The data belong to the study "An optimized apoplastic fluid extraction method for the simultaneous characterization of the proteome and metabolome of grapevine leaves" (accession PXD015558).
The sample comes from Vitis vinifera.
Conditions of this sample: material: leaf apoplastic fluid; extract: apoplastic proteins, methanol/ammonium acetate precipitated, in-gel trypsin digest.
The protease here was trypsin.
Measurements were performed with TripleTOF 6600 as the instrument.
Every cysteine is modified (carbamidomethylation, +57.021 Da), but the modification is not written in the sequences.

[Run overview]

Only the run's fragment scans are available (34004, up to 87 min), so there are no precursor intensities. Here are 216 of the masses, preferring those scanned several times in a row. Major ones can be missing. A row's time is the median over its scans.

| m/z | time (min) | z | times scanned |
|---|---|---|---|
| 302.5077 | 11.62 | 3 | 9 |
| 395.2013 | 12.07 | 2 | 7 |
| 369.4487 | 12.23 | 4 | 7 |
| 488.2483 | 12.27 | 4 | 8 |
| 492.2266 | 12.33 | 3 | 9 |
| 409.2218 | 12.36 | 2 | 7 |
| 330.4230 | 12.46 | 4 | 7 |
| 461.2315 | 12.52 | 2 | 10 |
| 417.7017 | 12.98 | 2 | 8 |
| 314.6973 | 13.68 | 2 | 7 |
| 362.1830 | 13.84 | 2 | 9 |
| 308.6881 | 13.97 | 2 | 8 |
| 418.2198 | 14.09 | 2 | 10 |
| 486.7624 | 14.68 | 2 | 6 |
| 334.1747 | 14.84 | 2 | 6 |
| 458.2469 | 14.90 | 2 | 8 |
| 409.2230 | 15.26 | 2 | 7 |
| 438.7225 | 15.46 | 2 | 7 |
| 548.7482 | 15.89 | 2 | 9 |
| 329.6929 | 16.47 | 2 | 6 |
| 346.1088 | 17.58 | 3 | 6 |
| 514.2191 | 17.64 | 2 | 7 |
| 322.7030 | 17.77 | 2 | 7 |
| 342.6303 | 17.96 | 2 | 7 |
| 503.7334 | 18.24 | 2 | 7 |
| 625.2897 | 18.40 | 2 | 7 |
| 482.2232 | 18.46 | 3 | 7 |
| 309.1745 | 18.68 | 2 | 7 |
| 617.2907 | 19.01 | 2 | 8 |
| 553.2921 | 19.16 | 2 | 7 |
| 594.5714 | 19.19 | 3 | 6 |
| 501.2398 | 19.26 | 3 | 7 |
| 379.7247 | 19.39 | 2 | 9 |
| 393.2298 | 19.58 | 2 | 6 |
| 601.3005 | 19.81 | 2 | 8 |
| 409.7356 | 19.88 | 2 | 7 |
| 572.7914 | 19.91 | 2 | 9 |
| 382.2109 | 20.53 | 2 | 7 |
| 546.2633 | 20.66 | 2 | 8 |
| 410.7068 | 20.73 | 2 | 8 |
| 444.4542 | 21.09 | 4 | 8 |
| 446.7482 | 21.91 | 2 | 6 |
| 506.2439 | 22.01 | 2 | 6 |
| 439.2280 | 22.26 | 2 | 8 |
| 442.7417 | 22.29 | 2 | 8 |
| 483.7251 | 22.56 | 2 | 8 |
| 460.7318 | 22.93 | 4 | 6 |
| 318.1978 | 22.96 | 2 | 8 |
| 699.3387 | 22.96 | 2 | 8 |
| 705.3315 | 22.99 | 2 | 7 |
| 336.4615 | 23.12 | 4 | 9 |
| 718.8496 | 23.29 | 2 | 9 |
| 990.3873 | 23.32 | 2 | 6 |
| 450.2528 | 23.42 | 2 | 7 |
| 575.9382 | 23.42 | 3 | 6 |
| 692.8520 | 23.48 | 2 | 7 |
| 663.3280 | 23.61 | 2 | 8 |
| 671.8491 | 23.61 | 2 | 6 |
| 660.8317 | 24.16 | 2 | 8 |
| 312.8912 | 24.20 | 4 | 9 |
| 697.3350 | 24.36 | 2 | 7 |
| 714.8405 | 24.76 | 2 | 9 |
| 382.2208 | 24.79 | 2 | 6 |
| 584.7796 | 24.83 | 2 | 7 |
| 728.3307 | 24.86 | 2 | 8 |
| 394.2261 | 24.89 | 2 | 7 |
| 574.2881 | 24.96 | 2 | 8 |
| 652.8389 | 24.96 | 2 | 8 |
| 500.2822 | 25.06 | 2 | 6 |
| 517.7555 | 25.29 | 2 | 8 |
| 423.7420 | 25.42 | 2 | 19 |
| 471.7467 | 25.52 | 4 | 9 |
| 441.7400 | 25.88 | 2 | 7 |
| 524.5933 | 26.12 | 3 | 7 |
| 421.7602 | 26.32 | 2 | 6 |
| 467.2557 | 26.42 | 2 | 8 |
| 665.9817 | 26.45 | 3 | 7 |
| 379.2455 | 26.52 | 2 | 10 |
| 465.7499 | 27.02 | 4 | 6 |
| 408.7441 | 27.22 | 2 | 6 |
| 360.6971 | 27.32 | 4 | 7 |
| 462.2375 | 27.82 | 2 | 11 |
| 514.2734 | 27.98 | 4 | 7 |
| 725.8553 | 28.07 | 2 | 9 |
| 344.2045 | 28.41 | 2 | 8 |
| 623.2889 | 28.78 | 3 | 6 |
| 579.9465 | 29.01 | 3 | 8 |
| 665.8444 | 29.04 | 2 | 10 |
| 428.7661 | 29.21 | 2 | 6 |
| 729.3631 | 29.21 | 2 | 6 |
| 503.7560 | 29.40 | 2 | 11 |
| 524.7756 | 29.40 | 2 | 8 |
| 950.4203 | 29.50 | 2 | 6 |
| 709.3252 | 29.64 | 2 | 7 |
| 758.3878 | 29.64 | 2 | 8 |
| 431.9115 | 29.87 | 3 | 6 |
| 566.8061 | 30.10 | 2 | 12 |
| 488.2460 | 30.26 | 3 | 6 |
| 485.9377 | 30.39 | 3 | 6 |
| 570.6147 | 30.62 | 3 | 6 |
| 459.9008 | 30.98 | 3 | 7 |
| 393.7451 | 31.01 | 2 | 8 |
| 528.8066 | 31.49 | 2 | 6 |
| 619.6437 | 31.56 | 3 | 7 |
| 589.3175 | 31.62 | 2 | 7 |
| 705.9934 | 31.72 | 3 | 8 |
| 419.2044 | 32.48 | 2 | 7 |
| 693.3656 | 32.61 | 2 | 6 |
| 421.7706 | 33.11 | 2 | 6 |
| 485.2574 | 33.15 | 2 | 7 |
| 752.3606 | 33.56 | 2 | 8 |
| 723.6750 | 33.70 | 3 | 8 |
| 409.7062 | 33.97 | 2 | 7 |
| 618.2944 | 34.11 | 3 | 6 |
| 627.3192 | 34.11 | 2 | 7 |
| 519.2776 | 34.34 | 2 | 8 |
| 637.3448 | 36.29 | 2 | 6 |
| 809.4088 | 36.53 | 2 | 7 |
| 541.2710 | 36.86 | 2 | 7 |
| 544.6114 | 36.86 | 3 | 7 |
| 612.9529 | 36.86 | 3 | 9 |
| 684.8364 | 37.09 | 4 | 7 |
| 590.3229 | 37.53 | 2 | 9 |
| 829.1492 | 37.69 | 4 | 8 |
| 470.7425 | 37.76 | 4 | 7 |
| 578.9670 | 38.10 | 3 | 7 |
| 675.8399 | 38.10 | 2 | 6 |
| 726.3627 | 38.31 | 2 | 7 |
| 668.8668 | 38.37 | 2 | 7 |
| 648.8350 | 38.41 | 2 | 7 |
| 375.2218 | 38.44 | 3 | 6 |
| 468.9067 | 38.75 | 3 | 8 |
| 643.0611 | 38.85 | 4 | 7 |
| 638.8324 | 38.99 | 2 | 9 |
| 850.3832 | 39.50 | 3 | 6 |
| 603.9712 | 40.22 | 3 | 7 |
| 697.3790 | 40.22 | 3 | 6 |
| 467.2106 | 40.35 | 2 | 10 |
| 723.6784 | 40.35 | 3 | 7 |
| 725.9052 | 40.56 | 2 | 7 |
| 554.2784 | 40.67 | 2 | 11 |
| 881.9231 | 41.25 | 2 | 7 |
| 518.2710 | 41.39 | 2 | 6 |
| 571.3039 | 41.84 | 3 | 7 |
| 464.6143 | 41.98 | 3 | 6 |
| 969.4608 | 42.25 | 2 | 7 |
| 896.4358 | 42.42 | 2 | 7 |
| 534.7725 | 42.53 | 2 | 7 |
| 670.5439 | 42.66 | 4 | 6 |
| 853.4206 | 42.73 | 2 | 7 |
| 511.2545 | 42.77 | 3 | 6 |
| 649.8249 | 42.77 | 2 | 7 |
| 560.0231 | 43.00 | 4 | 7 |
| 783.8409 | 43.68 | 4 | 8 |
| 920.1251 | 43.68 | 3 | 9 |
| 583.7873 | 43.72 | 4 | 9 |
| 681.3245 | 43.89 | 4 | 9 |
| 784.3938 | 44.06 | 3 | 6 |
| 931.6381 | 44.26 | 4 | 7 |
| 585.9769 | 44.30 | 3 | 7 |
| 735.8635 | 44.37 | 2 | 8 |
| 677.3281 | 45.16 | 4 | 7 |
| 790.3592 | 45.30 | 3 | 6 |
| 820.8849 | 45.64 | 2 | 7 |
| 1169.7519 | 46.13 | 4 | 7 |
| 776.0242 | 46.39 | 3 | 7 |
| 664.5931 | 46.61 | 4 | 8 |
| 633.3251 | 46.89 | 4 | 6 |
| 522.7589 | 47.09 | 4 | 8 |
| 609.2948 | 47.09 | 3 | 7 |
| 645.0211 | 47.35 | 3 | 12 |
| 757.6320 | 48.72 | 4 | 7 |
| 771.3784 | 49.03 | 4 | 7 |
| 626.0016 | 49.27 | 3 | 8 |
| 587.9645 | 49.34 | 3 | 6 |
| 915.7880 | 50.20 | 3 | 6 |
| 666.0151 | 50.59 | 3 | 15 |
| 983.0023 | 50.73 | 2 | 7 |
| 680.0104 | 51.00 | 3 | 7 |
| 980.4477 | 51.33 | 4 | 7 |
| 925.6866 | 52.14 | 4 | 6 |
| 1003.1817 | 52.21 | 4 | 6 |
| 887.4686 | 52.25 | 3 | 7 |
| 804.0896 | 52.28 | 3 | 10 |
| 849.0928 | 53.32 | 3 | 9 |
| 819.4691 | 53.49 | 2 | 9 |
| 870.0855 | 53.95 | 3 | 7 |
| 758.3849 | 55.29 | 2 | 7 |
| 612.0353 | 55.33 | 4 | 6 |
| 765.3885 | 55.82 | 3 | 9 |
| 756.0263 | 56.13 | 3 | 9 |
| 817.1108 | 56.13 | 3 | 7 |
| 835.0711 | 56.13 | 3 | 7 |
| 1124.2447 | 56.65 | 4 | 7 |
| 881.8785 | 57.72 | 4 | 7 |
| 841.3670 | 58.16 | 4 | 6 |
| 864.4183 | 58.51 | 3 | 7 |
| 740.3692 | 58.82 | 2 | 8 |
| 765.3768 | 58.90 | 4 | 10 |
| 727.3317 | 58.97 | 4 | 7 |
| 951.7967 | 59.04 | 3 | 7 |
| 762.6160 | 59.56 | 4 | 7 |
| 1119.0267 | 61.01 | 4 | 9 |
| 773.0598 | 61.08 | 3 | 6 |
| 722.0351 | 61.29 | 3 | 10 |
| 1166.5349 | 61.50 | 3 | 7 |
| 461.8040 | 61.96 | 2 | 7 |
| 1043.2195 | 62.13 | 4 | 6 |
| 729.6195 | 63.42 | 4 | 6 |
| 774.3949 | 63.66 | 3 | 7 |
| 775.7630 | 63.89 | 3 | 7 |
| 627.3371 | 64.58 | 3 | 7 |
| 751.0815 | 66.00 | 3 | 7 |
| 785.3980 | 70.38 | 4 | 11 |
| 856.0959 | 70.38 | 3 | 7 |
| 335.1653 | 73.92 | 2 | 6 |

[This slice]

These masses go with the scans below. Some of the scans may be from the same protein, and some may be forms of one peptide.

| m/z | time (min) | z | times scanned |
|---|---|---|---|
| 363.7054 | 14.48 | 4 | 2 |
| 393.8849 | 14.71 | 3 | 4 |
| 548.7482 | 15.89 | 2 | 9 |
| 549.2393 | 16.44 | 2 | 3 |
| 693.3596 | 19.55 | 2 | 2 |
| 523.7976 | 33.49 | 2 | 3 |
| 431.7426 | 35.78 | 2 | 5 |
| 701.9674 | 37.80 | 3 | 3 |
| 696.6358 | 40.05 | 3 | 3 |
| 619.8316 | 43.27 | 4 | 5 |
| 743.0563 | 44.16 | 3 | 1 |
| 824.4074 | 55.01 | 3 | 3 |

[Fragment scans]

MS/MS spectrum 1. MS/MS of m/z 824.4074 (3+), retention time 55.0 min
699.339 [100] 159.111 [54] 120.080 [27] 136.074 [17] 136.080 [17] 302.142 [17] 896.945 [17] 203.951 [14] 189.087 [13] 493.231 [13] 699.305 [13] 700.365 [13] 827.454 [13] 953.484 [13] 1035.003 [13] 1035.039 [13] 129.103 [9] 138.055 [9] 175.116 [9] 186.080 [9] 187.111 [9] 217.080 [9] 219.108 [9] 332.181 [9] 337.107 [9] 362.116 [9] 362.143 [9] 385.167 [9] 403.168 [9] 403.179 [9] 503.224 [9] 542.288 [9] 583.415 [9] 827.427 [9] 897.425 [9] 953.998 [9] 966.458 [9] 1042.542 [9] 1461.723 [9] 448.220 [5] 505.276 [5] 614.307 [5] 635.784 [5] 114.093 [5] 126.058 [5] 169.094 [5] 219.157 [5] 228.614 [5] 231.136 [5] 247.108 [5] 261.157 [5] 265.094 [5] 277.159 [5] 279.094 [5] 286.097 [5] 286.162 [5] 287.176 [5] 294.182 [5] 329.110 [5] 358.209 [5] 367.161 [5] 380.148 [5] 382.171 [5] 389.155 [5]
Best candidate: SVDTYIFALYDENLKPGPGSER
Certainty: 99%
Source protein: glucan endo-1,3-beta-D-glucosidase (VvCHDh001131_1, A0A438C0Y0)
Annotation:
* 175.116 = y1
* 448.220 = y4
* 699.339 = y7
* 827.427 = y8
* 1461.723 = y13
* 896.945 = y16^2
* 953.484 = y17^2
* 1035.003 = y18^2
* 187.111 = b2
* 302.142 = b3
* 403.179 = b4
* 897.425 = b8
* 286.162 = y2-18
* 169.094 = b2-18
* 385.167 = b4-18
* 159.111 = a2
* 189.087 = int. DT-28
* 217.080 = int. DT
* 219.108 = int. FA
* 261.157 = int. IF
* 279.094 = int. YD
* 380.148 = int. DTY
* 493.231 = int. DTYI
* 120.080 = imm(F)
* 136.074 = imm(Y)
* 953.998 = y17^2 13C

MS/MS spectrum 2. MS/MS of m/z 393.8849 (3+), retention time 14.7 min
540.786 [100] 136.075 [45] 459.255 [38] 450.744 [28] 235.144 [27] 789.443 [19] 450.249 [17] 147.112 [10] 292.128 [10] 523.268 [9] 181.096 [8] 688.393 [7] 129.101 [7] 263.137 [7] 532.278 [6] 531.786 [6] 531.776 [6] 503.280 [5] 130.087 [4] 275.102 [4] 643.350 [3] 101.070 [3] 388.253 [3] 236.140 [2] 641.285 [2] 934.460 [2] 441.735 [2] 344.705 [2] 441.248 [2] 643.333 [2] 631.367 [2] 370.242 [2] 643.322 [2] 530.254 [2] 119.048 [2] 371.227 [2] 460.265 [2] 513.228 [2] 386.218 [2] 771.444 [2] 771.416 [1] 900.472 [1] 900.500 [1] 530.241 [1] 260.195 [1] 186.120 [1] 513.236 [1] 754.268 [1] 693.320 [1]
Best candidate: VYQTGKDQIK
Certainty: 99%
Source protein: Phytocyanin domain-containing protein (VitviT2T_018583, A0ABY9CYG8)
Annotation:
* 147.112 = y1
* 260.195 = y2
* 388.253 = y3
* 503.280 = y4
* 688.393 = y6
* 344.705 = y6^2
* 789.443 = y7
* 459.255 = y8^2
* 540.786 = y9^2
* 263.137 = b2
* 129.101 = y1-18
* 130.087 = y1-17
* 370.242 = y3-18
* 371.227 = y3-17
* 186.120 = y3-17^2
* 386.218 = y7-18^2
* 900.472 = y8-17
* 450.249 = y8-18^2
* 450.744 = y8-17^2
* 531.776 = y9-18^2
* 235.144 = a2
* 292.128 = int. YQ
* 101.070 = imm(Q)
* 136.075 = imm(Y)
* 532.278 = y9-18^2 13C

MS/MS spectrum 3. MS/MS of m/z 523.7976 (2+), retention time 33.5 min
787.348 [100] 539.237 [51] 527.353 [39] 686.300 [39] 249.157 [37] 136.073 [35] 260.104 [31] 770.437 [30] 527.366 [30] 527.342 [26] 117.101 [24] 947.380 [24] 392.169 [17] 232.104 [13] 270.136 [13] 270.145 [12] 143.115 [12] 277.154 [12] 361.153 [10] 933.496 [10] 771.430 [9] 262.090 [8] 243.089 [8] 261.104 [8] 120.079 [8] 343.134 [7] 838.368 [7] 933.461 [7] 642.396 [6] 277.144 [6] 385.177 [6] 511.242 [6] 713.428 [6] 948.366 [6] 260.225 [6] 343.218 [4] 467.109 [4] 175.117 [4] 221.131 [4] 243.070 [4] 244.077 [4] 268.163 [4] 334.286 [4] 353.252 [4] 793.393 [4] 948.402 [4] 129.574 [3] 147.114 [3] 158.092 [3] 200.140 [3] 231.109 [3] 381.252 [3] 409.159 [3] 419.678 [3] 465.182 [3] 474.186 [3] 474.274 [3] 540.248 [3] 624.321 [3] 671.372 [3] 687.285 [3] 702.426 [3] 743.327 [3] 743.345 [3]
Best candidate: LYGADPGIIK
Certainty: 99%
Source protein: glucan endo-1,3-beta-D-glucosidase (VvCHDh001131_1, A0A438C0Y0)
Annotation:
* 147.114 = y1
* 527.353 = y5
* 642.396 = y6
* 713.428 = y7
* 770.437 = y8
* 933.496 = y9
* 277.154 = b2
* 249.157 = a2
* 268.163 = int. PGI
* 381.252 = int. PGII
* 136.073 = imm(Y)
* 771.430 = y8 13C

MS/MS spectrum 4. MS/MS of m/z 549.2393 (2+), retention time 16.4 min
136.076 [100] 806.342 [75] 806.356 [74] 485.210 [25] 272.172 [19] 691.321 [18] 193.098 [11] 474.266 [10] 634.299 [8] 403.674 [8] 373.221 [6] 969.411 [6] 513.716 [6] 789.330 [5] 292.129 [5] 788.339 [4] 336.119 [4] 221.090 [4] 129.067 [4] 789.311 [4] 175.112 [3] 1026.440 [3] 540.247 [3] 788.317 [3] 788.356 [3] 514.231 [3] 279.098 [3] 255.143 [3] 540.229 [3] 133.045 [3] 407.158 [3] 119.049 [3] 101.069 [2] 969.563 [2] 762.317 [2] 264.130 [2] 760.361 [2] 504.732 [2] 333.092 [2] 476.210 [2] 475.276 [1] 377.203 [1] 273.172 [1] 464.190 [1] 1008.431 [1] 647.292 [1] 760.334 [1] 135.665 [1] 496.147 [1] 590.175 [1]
Best candidate: AGYN[+0.9840]GCTTPR
Certainty: 99%
Source protein: Phytocyanin domain-containing protein (VitviT2T_018583, A0ABY9CYG8)
Annotation:
* 272.172 = y2
* 373.221 = y3
* 474.266 = y4
* 634.299 = y5
* 691.321 = y6
* 806.342 = y7
* 403.674 = y7^2
* 969.411 = y8
* 485.210 = y8^2
* 1026.440 = y9
* 513.716 = y9^2
* 129.067 = b2
* 292.129 = b3
* 407.158 = b4
* 255.143 = y2-17
* 788.339 = y7-18
* 789.311 = y7-17
* 476.210 = y8-18^2
* 1008.431 = y9-18
* 101.069 = a2
* 264.130 = a3
* 540.229 = precursor-18^2
* 193.098 = int. GY-28
* 221.090 = int. GY
* 279.098 = int. YN[+0.9840]
* 333.092 = int. N[+0.9840]GC
* 336.119 = int. GYN[+0.9840]
* 496.147 = int. YN[+0.9840]GC
* 133.045 = imm(C(cam))
* 136.076 = imm(Y)
* 273.172 = y2 13C
* 475.276 = y4 13C

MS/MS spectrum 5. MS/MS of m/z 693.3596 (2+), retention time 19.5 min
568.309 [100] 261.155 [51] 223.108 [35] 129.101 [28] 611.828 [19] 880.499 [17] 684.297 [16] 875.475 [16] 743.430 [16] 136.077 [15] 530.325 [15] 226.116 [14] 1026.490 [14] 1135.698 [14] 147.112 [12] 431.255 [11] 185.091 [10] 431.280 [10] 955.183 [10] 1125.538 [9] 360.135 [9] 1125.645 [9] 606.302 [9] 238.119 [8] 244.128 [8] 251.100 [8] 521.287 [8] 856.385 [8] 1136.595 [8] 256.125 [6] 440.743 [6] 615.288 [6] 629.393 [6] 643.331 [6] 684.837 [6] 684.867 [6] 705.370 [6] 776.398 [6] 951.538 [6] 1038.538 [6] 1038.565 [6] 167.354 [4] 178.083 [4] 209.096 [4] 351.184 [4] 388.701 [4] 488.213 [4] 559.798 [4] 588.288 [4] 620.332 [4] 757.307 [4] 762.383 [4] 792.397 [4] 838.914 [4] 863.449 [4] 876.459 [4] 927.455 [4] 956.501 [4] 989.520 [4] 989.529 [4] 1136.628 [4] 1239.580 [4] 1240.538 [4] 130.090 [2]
Best candidate: YSPSAHNVVAVNK
Certainty: 99%
Source protein: Phytocyanin domain-containing protein (VitviT2T_018583, A0ABY9CYG8)
Annotation:
* 147.112 = y1
* 261.155 = y2
* 431.255 = y4
* 530.325 = y5
* 629.393 = y6
* 743.430 = y7
* 880.499 = y8
* 440.743 = y8^2
* 951.538 = y9
* 1038.565 = y10
* 568.309 = y11^2
* 611.828 = y12^2
* 251.100 = b2
* 757.307 = b7
* 856.385 = b8
* 1026.490 = b10
* 1125.538 = b11
* 1239.580 = b12
* 129.101 = y1-18
* 130.090 = y1-17
* 244.128 = y2-17
* 863.449 = y8-17
* 559.798 = y11-17^2
* 488.213 = b5-18
* 223.108 = a2
* 684.837 = precursor-17^2
* 185.091 = int. SP
* 238.119 = int. PSA-18
* 256.125 = int. PSA
* 606.302 = int. PSAHNV
* 136.077 = imm(Y)

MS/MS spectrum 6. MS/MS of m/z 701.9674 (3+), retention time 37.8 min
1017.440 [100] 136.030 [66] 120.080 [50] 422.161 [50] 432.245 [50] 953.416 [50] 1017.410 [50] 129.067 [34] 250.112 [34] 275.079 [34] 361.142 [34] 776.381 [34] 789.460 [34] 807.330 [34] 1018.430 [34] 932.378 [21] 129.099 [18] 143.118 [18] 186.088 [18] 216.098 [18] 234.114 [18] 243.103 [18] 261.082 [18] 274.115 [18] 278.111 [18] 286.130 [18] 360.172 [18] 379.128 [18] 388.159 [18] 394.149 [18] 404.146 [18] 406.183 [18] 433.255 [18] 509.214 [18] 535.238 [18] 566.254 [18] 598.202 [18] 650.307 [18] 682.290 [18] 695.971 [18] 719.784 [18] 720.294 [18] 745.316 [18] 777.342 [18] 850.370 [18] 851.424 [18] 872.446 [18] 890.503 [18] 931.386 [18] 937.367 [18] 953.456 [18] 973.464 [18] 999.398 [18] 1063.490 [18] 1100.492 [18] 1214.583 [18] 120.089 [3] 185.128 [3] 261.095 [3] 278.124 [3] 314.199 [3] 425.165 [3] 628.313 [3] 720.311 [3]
Best candidate: GANYFLCNFPGHCQSGM[+15.9949]K
Certainty: 90%
Source protein: Phytocyanin domain-containing protein (VitviT2T_018583, A0ABY9CYG8)
Annotation:
* 566.254 = y5
* 1017.410 = y9
* 509.214 = y9^2
* 719.784 = y12^2
* 931.386 = y15^2
* 129.067 = b2
* 243.103 = b3
* 406.183 = b4
* 129.099 = y1-18
* 953.416 = y9-64
* 999.398 = y9-18
* 1100.492 = y10-64
* 388.159 = b4-18
* 535.238 = b5-18
* 695.971 = precursor-18^3
* 120.080 = imm(F)
* 720.294 = y12^2 13C
* 1018.430 = y9 13C

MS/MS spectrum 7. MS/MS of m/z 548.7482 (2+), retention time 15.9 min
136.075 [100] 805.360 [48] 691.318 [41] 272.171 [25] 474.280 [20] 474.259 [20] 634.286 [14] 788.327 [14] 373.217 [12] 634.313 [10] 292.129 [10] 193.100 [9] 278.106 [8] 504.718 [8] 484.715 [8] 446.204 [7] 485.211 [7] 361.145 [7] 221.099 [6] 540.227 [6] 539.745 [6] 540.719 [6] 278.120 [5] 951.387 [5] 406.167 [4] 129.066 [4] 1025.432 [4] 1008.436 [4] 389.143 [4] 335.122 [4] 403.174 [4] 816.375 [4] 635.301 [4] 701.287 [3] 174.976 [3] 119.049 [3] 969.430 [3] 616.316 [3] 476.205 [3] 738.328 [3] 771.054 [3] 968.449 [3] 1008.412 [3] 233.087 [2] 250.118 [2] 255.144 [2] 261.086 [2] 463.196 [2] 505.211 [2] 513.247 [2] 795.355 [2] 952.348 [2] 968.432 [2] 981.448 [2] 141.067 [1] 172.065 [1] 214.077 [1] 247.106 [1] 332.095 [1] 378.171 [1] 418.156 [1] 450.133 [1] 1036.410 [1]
Relative to scan 4, this peptide measures about 0.98 Da lighter. Shared peaks include scan 4's b2, b3, y2, y3, y4, y5 and y6. Moved by the same mass, divided by the ion's charge: scan 4's b4 to 406.167, y7 to 805.360, y7^2 to 403.174, y8 to 968.432, y8^2 to 484.715.
Best candidate: AGYNGCTTPR
Certainty: 99%
Source protein: Phytocyanin domain-containing protein (VitviT2T_018583, A0ABY9CYG8)
Annotation:
* 272.171 = y2
* 373.217 = y3
* 474.259 = y4
* 634.286 = y5
* 691.318 = y6
* 805.360 = y7
* 403.174 = y7^2
* 968.432 = y8
* 484.715 = y8^2
* 1025.432 = y9
* 513.247 = y9^2
* 129.066 = b2
* 292.129 = b3
* 406.167 = b4
* 463.196 = b5
* 255.144 = y2-17
* 788.327 = y7-17
* 951.387 = y8-17
* 476.205 = y8-17^2
* 1008.412 = y9-17
* 504.718 = y9-17^2
* 389.143 = b4-17
* 378.171 = a4
* 539.745 = precursor-18^2
* 540.227 = precursor-17^2
* 136.075 = imm(Y)
* 485.211 = y8^2 13C
* 505.211 = y9-17^2 13C
* 540.719 = precursor-17^2 13C

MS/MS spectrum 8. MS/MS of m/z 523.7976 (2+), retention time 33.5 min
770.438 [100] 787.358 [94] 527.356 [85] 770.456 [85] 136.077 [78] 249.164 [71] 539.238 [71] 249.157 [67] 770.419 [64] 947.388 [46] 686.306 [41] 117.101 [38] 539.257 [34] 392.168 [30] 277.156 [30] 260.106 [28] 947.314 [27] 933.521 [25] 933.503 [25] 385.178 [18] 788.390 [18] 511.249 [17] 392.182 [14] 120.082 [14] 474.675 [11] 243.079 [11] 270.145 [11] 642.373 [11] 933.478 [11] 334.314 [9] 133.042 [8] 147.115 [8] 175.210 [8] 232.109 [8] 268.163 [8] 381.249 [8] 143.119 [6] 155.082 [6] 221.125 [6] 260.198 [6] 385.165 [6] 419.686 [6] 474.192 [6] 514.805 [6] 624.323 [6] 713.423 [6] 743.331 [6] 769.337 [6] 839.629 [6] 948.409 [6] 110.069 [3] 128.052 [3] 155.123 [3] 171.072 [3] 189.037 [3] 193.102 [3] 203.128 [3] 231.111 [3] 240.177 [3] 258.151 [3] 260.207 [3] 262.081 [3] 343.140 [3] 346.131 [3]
Same precursor as scan 3 and at about the same time. Recurring here: scan 3's b2, y1, y5, y7, y8 and y9.
Best candidate: LYGADPGIIK
Certainty: 99%
Source protein: glucan endo-1,3-beta-D-glucosidase (VvCHDh001131_1, A0A438C0Y0)
Annotation:
* 147.115 = y1
* 260.198 = y2
* 527.356 = y5
* 642.373 = y6
* 713.423 = y7
* 770.438 = y8
* 933.503 = y9
* 277.156 = b2
* 249.157 = a2
* 514.805 = precursor-18^2
* 268.163 = int. PGI
* 381.249 = int. PGII
* 136.077 = imm(Y)

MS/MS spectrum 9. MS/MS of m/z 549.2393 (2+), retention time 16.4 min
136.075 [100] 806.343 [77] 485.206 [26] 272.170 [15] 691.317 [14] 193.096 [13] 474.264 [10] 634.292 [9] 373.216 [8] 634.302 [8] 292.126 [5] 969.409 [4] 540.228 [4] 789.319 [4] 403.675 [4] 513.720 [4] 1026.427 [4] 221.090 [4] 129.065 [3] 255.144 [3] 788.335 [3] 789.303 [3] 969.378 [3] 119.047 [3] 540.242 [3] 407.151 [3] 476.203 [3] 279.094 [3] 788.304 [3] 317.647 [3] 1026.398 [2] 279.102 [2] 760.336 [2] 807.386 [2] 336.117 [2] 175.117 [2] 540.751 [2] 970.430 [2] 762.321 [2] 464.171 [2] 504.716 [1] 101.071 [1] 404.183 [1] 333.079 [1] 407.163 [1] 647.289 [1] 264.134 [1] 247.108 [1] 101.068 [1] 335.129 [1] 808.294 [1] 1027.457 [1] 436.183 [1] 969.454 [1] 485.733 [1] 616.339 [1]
Same precursor as scan 4 and at about the same time. Recurring here: scan 4's y5, y6, y7, y7^2, y8, y8^2, y9 and y9^2.
Best candidate: AGYN[+0.9840]GCTTPR
Certainty: 99%
Source protein: Phytocyanin domain-containing protein (VitviT2T_018583, A0ABY9CYG8)
Annotation:
* 175.117 = y1
* 272.170 = y2
* 373.216 = y3
* 474.264 = y4
* 634.302 = y5
* 317.647 = y5^2
* 691.317 = y6
* 806.343 = y7
* 403.675 = y7^2
* 969.409 = y8
* 485.206 = y8^2
* 1026.427 = y9
* 513.720 = y9^2
* 129.065 = b2
* 292.126 = b3
* 407.151 = b4
* 464.171 = b5
* 255.144 = y2-17
* 788.335 = y7-18
* 789.319 = y7-17
* 476.203 = y8-18^2
* 504.716 = y9-18^2
* 808.294 = b8-18
* 101.071 = a2
* 264.134 = a3
* 436.183 = a5
* 540.228 = precursor-18^2
* 193.096 = int. GY-28
* 221.090 = int. GY
* 279.094 = int. YN[+0.9840]
* 333.079 = int. N[+0.9840]GC
* 336.117 = int. GYN[+0.9840]
* 136.075 = imm(Y)
* 404.183 = y7^2 13C

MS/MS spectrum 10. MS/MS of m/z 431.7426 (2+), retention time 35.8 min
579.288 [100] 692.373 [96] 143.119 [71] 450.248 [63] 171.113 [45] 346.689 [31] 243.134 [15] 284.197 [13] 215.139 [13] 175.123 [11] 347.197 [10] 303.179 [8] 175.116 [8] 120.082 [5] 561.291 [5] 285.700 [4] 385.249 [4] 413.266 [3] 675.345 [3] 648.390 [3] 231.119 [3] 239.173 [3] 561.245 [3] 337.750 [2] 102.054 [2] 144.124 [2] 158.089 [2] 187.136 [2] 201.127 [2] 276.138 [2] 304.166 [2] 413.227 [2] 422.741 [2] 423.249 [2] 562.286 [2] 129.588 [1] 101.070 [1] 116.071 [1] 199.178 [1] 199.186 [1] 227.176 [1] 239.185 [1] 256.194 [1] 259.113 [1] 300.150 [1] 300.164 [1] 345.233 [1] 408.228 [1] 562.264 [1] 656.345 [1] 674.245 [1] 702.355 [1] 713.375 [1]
Best candidate: GLLEFQR
Certainty: 80%
Alternatives: something unlisted (confidence 20%)
Source protein: glucan endo-1,3-beta-D-glucosidase (VvCHDh001131_1, A0A438C0Y0), if the peptide is right
Annotation:
* 175.116 = y1
* 303.179 = y2
* 450.248 = y3
* 579.288 = y4
* 692.373 = y5
* 346.689 = y5^2
* 171.113 = b2
* 284.197 = b3
* 158.089 = y1-17
* 562.264 = y4-17
* 675.345 = y5-17
* 143.119 = a2
* 422.741 = precursor-18^2
* 199.178 = int. LL-28
* 215.139 = int. LE-28
* 227.176 = int. LL
* 243.134 = int. LE
* 276.138 = int. FQ
* 101.070 = imm(Q)
* 102.054 = imm(E)
* 120.082 = imm(F)
* 144.124 = a2 13C
* 347.197 = y5^2 13C
* 423.249 = precursor-18^2 13C

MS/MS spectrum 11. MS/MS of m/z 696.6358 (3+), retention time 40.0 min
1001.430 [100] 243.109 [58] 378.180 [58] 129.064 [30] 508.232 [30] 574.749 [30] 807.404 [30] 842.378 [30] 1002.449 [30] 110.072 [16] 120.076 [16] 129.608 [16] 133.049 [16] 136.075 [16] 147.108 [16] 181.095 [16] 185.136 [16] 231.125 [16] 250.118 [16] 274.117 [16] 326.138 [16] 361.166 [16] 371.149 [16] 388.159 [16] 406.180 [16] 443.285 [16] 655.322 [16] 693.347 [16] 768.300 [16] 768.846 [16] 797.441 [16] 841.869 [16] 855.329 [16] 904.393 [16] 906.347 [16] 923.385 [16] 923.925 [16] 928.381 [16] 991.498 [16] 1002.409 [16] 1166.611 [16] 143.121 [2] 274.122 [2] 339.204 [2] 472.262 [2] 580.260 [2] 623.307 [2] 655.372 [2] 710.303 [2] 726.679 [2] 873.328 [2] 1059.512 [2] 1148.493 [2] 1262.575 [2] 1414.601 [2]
Against scan 6, the neutral mass is about 15.99 Da lighter. Recurring here: that scan's b2, b3 and b4. Moved by the same mass, divided by the ion's charge: that scan's y9 to 1001.430, y15^2 to 923.385.
Best candidate: GANYFLCNFPGHCQSGMK
Certainty: 99%
Source protein: Phytocyanin domain-containing protein (VitviT2T_018583, A0ABY9CYG8)
Annotation:
* 147.108 = y1
* 710.303 = y6
* 904.393 = y8
* 1001.430 = y9
* 1148.493 = y10
* 574.749 = y10^2
* 1262.575 = y11
* 841.869 = y14^2
* 923.385 = y15^2
* 129.064 = b2
* 243.109 = b3
* 406.180 = b4
* 388.159 = b4-18
* 378.180 = a4
* 110.072 = imm(H)
* 136.075 = imm(Y)
* 842.378 = y14^2 13C
* 1002.449 = y9 13C

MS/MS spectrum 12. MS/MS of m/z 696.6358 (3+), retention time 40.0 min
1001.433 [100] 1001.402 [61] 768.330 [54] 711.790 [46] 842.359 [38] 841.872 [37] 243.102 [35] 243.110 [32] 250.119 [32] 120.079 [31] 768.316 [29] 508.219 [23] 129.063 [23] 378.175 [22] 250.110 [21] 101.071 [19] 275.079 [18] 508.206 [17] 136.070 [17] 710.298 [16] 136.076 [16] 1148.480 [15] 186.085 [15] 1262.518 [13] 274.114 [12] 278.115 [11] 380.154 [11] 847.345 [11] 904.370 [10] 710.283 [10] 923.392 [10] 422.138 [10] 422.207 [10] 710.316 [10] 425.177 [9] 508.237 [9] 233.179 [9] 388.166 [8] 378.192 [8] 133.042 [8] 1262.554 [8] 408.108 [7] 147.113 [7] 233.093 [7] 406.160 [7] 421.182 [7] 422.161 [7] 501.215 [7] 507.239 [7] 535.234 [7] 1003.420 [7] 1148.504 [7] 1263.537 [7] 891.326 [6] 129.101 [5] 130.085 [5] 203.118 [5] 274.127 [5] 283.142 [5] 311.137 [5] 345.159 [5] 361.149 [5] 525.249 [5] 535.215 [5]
Same precursor as scan 11 and at about the same time. Recurring here: that scan's b3, y1, y6, y9, y10, y11, y14^2 and y15^2.
Best candidate: GANYFLCNFPGHCQSGMK
Certainty: 99%
Source protein: Phytocyanin domain-containing protein (VitviT2T_018583, A0ABY9CYG8)
Annotation:
* 147.113 = y1
* 422.207 = y4
* 710.298 = y6
* 847.345 = y7
* 904.370 = y8
* 1001.433 = y9
* 501.215 = y9^2
* 1148.504 = y10
* 1262.554 = y11
* 711.790 = y12^2
* 768.330 = y13^2
* 841.872 = y14^2
* 923.392 = y15^2
* 129.063 = b2
* 243.110 = b3
* 406.160 = b4
* 129.101 = y1-18
* 130.085 = y1-17
* 388.166 = b4-18
* 535.234 = b5-18
* 101.071 = a2
* 378.175 = a4
* 186.085 = int. AN
* 250.119 = int. NY-28
* 274.127 = int. LC
* 275.079 = int. CN
* 278.115 = int. NY
* 283.142 = int. YF-28
* 311.137 = int. YF
* 425.177 = int. NYF
* 120.079 = imm(F)
* 133.042 = imm(C(cam))
* 136.076 = imm(Y)
* 1263.537 = y11 13C

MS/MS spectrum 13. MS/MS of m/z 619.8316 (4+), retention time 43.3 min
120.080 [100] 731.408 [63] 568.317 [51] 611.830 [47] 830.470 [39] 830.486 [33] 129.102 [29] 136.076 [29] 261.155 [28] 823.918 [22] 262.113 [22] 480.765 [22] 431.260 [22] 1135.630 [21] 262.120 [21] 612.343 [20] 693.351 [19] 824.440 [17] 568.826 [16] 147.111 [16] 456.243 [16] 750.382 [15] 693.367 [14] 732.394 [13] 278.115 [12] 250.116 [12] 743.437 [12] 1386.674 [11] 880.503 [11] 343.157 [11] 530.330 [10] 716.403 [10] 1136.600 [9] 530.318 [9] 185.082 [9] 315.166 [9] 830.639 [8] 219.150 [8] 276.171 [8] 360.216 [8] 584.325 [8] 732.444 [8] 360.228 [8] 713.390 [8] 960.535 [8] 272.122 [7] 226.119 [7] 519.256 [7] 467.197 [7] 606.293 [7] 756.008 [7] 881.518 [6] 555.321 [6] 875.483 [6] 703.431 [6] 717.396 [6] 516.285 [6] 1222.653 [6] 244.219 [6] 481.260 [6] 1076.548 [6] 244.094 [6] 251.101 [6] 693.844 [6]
Compared with scan 5, this peptide measures about 1090.59 Da heavier. The peaks in common include that scan's y1, y2, y4, y5, y7, y8, y11^2 and y12^2.
Best candidate: FKAGDVLVFNYSPSAHNVVAVNK
Certainty: 99%
Source protein: Phytocyanin domain-containing protein (VitviT2T_018583, A0ABY9CYG8)
Annotation:
* 147.111 = y1
* 261.155 = y2
* 360.228 = y3
* 431.260 = y4
* 530.330 = y5
* 743.437 = y7
* 880.503 = y8
* 1135.630 = y11
* 568.317 = y11^2
* 1222.653 = y12
* 611.830 = y12^2
* 693.367 = y13^2
* 750.382 = y14^2
* 823.918 = y15^2
* 276.171 = b2
* 519.256 = b5
* 731.408 = b7
* 830.470 = b8
* 129.102 = y1-18
* 713.390 = b7-18
* 480.765 = b9-17^2
* 244.094 = int. AGD
* 250.116 = int. NY-28
* 251.101 = int. YS
* 262.120 = int. FN
* 272.122 = int. GDV
* 278.115 = int. NY
* 343.157 = int. AGDV
* 606.293 = int. PSAHNV
* 120.080 = imm(F)
* 136.076 = imm(Y)
* 481.260 = b9-17^2 13C
* 568.826 = y11^2 13C
* 881.518 = y8 13C

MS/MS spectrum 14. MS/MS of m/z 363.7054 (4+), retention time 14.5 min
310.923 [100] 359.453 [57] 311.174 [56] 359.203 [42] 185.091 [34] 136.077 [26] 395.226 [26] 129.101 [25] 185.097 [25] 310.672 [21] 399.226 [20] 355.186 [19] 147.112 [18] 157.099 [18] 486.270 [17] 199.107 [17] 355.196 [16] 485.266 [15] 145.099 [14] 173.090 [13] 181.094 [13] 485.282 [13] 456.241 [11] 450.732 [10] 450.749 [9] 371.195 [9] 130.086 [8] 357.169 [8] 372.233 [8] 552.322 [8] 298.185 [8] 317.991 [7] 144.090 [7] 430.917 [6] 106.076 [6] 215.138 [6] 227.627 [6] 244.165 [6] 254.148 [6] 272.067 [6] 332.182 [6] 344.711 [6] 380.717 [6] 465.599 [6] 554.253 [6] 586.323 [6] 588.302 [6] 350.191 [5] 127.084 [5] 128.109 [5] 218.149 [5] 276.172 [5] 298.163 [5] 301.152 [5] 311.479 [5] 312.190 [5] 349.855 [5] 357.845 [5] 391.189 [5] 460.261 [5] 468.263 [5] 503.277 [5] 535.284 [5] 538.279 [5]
Compared with scan 2, this peptide measures about 272.16 Da heavier. Shared peaks include that scan's y1, y4 and y6^2. Shifted by that mass: that scan's b2 to 535.284 (b5 here).
Best candidate: GSKVYQTGKDQIK
Certainty: 65%
Alternatives: something unlisted (confidence 35%)
Source protein: Phytocyanin domain-containing protein (VitviT2T_018583, A0ABY9CYG8), if the peptide is right
Annotation:
* 147.112 = y1
* 503.277 = y4
* 344.711 = y6^2
* 395.226 = y7^2
* 465.599 = y12^3
* 372.233 = b4
* 535.284 = b5
* 332.182 = b6^2
* 129.101 = y1-18
* 130.086 = y1-17
* 485.266 = y4-18
* 486.270 = y4-17
* 450.749 = y8-17^2
* 355.196 = b4-17
* 588.302 = b11-17^2
* 359.203 = precursor-18^4
* 359.453 = precursor-17^4
* 301.152 = int. GKD
* 485.282 = int. KDQI
* 136.077 = imm(Y)

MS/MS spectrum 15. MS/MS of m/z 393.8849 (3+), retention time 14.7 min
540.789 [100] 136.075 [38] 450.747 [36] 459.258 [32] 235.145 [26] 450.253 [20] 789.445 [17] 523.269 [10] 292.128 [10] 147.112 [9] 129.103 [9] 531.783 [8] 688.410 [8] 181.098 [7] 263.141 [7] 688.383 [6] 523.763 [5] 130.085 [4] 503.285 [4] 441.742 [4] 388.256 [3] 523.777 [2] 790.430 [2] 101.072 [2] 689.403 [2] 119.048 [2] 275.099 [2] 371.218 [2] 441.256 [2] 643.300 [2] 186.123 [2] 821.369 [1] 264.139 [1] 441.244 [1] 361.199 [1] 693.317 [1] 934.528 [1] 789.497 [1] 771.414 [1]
The same precursor as scan 2 and at about the same time. The peaks in common include scan 2's b2, y1, y3, y4, y7, y8^2 and y9^2.
Best candidate: VYQTGKDQIK
Certainty: 99%
Source protein: Phytocyanin domain-containing protein (VitviT2T_018583, A0ABY9CYG8)
Annotation:
* 147.112 = y1
* 388.256 = y3
* 503.285 = y4
* 688.410 = y6
* 789.445 = y7
* 459.258 = y8^2
* 540.789 = y9^2
* 263.141 = b2
* 129.103 = y1-18
* 130.085 = y1-17
* 186.123 = y3-17^2
* 450.253 = y8-18^2
* 450.747 = y8-17^2
* 531.783 = y9-18^2
* 235.145 = a2
* 264.139 = int. YQ-28
* 292.128 = int. YQ
* 101.072 = imm(Q)
* 136.075 = imm(Y)
* 689.403 = y6 13C

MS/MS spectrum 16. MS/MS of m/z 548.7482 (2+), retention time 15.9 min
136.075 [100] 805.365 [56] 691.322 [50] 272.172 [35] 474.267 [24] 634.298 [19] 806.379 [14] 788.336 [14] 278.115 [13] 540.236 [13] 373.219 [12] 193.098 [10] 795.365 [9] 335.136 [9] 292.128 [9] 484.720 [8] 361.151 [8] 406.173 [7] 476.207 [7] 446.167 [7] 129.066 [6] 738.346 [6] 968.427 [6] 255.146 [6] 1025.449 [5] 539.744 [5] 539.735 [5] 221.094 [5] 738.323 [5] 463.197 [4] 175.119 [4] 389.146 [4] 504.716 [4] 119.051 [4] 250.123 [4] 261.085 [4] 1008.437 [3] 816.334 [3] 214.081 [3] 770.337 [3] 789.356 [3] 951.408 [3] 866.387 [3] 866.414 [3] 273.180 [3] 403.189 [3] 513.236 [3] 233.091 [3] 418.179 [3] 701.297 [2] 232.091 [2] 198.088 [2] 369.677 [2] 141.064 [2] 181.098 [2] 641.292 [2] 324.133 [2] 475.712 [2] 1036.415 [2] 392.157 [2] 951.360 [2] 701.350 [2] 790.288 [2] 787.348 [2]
Same precursor as scan 7 and at about the same time. Recurring here: scan 7's y4, y5, y6, y7, y8, y8^2, y9 and y9^2.
Best candidate: AGYNGCTTPR
Certainty: 99%
Source protein: Phytocyanin domain-containing protein (VitviT2T_018583, A0ABY9CYG8)
Annotation:
* 175.119 = y1
* 272.172 = y2
* 373.219 = y3
* 474.267 = y4
* 634.298 = y5
* 691.322 = y6
* 805.365 = y7
* 403.189 = y7^2
* 968.427 = y8
* 484.720 = y8^2
* 1025.449 = y9
* 513.236 = y9^2
* 129.066 = b2
* 292.128 = b3
* 406.173 = b4
* 463.197 = b5
* 255.146 = y2-17
* 787.348 = y7-18
* 788.336 = y7-17
* 951.408 = y8-17
* 475.712 = y8-18^2
* 476.207 = y8-17^2
* 1008.437 = y9-17
* 504.716 = y9-17^2
* 389.146 = b4-17
* 446.167 = b5-17
* 539.744 = precursor-18^2
* 540.236 = precursor-17^2
* 193.098 = int. GY-28
* 221.094 = int. GY
* 250.123 = int. YN-28
* 278.115 = int. YN
* 335.136 = int. GYN
* 392.157 = int. GYNG
* 136.075 = imm(Y)
* 273.180 = y2 13C
* 806.379 = y7 13C

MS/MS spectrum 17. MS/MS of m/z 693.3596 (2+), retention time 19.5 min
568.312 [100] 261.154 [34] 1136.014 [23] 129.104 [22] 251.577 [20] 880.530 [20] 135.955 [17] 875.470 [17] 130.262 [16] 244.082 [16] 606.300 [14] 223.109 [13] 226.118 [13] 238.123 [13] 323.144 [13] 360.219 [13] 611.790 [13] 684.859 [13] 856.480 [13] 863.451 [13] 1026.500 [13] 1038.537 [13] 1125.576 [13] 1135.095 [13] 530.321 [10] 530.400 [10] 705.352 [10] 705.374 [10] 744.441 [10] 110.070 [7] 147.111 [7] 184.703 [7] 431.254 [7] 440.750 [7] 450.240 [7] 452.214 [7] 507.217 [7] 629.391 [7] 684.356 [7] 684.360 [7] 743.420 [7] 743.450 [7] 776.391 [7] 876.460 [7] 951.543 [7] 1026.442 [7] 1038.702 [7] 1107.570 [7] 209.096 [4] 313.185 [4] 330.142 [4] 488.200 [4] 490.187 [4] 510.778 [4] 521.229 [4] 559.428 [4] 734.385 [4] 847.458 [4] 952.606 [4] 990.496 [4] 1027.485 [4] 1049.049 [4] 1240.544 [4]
The same precursor as scan 5 and at about the same time. Shared peaks include scan 5's y1, y2, y4, y5, y6, y8^2, y9 and y11^2.
Best candidate: YSPSAHNVVAVNK
Certainty: 99%
Source protein: Phytocyanin domain-containing protein (VitviT2T_018583, A0ABY9CYG8)
Annotation:
* 147.111 = y1
* 261.154 = y2
* 360.219 = y3
* 431.254 = y4
* 530.321 = y5
* 629.391 = y6
* 743.450 = y7
* 880.530 = y8
* 440.750 = y8^2
* 951.543 = y9
* 1038.537 = y10
* 568.312 = y11^2
* 1026.500 = b10
* 1125.576 = b11
* 129.104 = y1-18
* 863.451 = y8-17
* 510.778 = y10-18^2
* 330.142 = b3-18
* 488.200 = b5-18
* 1107.570 = b11-18
* 611.790 = b12-17^2
* 223.109 = a2
* 684.356 = precursor-18^2
* 684.859 = precursor-17^2
* 313.185 = int. NVV
* 323.144 = int. AHN
* 450.240 = int. HNVV
* 606.300 = int. PSAHNV
* 110.070 = imm(H)

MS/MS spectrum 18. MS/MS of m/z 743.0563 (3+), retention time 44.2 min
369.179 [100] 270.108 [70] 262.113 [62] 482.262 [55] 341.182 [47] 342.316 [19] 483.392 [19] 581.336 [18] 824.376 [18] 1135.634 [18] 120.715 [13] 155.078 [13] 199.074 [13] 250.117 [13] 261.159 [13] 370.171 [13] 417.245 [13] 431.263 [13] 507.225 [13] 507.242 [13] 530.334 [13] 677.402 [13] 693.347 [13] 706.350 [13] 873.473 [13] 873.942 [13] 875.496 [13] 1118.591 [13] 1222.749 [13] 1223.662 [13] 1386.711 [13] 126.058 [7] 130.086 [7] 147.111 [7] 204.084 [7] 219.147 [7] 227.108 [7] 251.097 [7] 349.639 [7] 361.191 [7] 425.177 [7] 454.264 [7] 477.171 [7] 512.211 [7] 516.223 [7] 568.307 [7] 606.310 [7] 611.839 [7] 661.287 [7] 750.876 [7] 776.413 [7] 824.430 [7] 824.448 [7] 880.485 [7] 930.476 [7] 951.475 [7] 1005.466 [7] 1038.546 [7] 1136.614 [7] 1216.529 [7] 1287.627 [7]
Relative to scan 13, the neutral mass is about 249.15 Da lighter. Shared peaks include that scan's y1, y2, y4, y5, y8, y11, y11^2 and y12^2. Shifted by that mass: scan 13's b5 to 270.108 (b3 here), b7 to 482.262 (b5 here).
Best candidate: [+26.0157]-AGDVLVFNYSPSAHNVVAVNK
Certainty: 90%
Source protein: Phytocyanin domain-containing protein (VitviT2T_018583, A0ABY9CYG8)
Annotation:
* 147.111 = y1
* 261.159 = y2
* 431.263 = y4
* 530.334 = y5
* 880.485 = y8
* 1038.546 = y10
* 1135.634 = y11
* 568.307 = y11^2
* 611.839 = y12^2
* 693.347 = y13^2
* 873.473 = y16^2
* 155.078 = b2
* 270.108 = b3
* 369.179 = b4
* 482.262 = b5
* 581.336 = b6
* 1005.466 = b9
* 130.086 = y1-17
* 1118.591 = y11-17
* 824.430 = b8-18
* 341.182 = a4
* 454.264 = a5
* 361.191 = int. VFN
* 425.177 = int. FNY
* 507.225 = int. PSAHN
* 512.211 = int. FNYS
* 606.310 = int. PSAHNV

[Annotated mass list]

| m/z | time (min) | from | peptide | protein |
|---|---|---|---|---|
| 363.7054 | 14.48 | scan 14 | GSKVYQTGKDQIK (uncertain) | Phytocyanin domain-containing protein (A0ABY9CYG8), if the peptide is right |
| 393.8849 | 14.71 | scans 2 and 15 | VYQTGKDQIK | Phytocyanin domain-containing protein (A0ABY9CYG8) |
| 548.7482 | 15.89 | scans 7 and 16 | AGYNGCTTPR | Phytocyanin domain-containing protein (A0ABY9CYG8) |
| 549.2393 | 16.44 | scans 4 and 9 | AGYN[+0.9840]GCTTPR | Phytocyanin domain-containing protein (A0ABY9CYG8) |
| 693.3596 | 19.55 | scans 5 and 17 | YSPSAHNVVAVNK | Phytocyanin domain-containing protein (A0ABY9CYG8) |
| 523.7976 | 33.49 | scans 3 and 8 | LYGADPGIIK | glucan endo-1,3-beta-D-glucosidase (A0A438C0Y0) |
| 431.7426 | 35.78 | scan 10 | GLLEFQR (uncertain) | glucan endo-1,3-beta-D-glucosidase (A0A438C0Y0), if the peptide is right |
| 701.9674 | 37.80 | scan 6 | GANYFLCNFPGHCQSGM[+15.9949]K | Phytocyanin domain-containing protein (A0ABY9CYG8) |
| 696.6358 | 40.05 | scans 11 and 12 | GANYFLCNFPGHCQSGMK | Phytocyanin domain-containing protein (A0ABY9CYG8) |
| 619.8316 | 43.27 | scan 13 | FKAGDVLVFNYSPSAHNVVAVNK | Phytocyanin domain-containing protein (A0ABY9CYG8) |
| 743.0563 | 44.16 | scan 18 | [+26.0157]-AGDVLVFNYSPSAHNVVAVNK | Phytocyanin domain-containing protein (A0ABY9CYG8) |
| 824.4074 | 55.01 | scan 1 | SVDTYIFALYDENLKPGPGSER | glucan endo-1,3-beta-D-glucosidase (A0A438C0Y0) |

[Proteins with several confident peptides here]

- Scans 1, 3 and 8: 2 peptides of glucan endo-1,3-beta-D-glucosidase (VvCHDh001131_1, A0A438C0Y0). These scans cover residues 90-99 and 371-392 of its 524 residues. Scan 10 may belong here too.
- Scans 2, 4, 5, 6, 7, 9, 11, 12, 13, 15, 16, 17 and 18: 6 peptides of Phytocyanin domain-containing protein (VitviT2T_018583, A0ABY9CYG8). These scans cover residues 51-83, 87-96 and 100-117 of its 123 residues. Scan 14 may belong here too.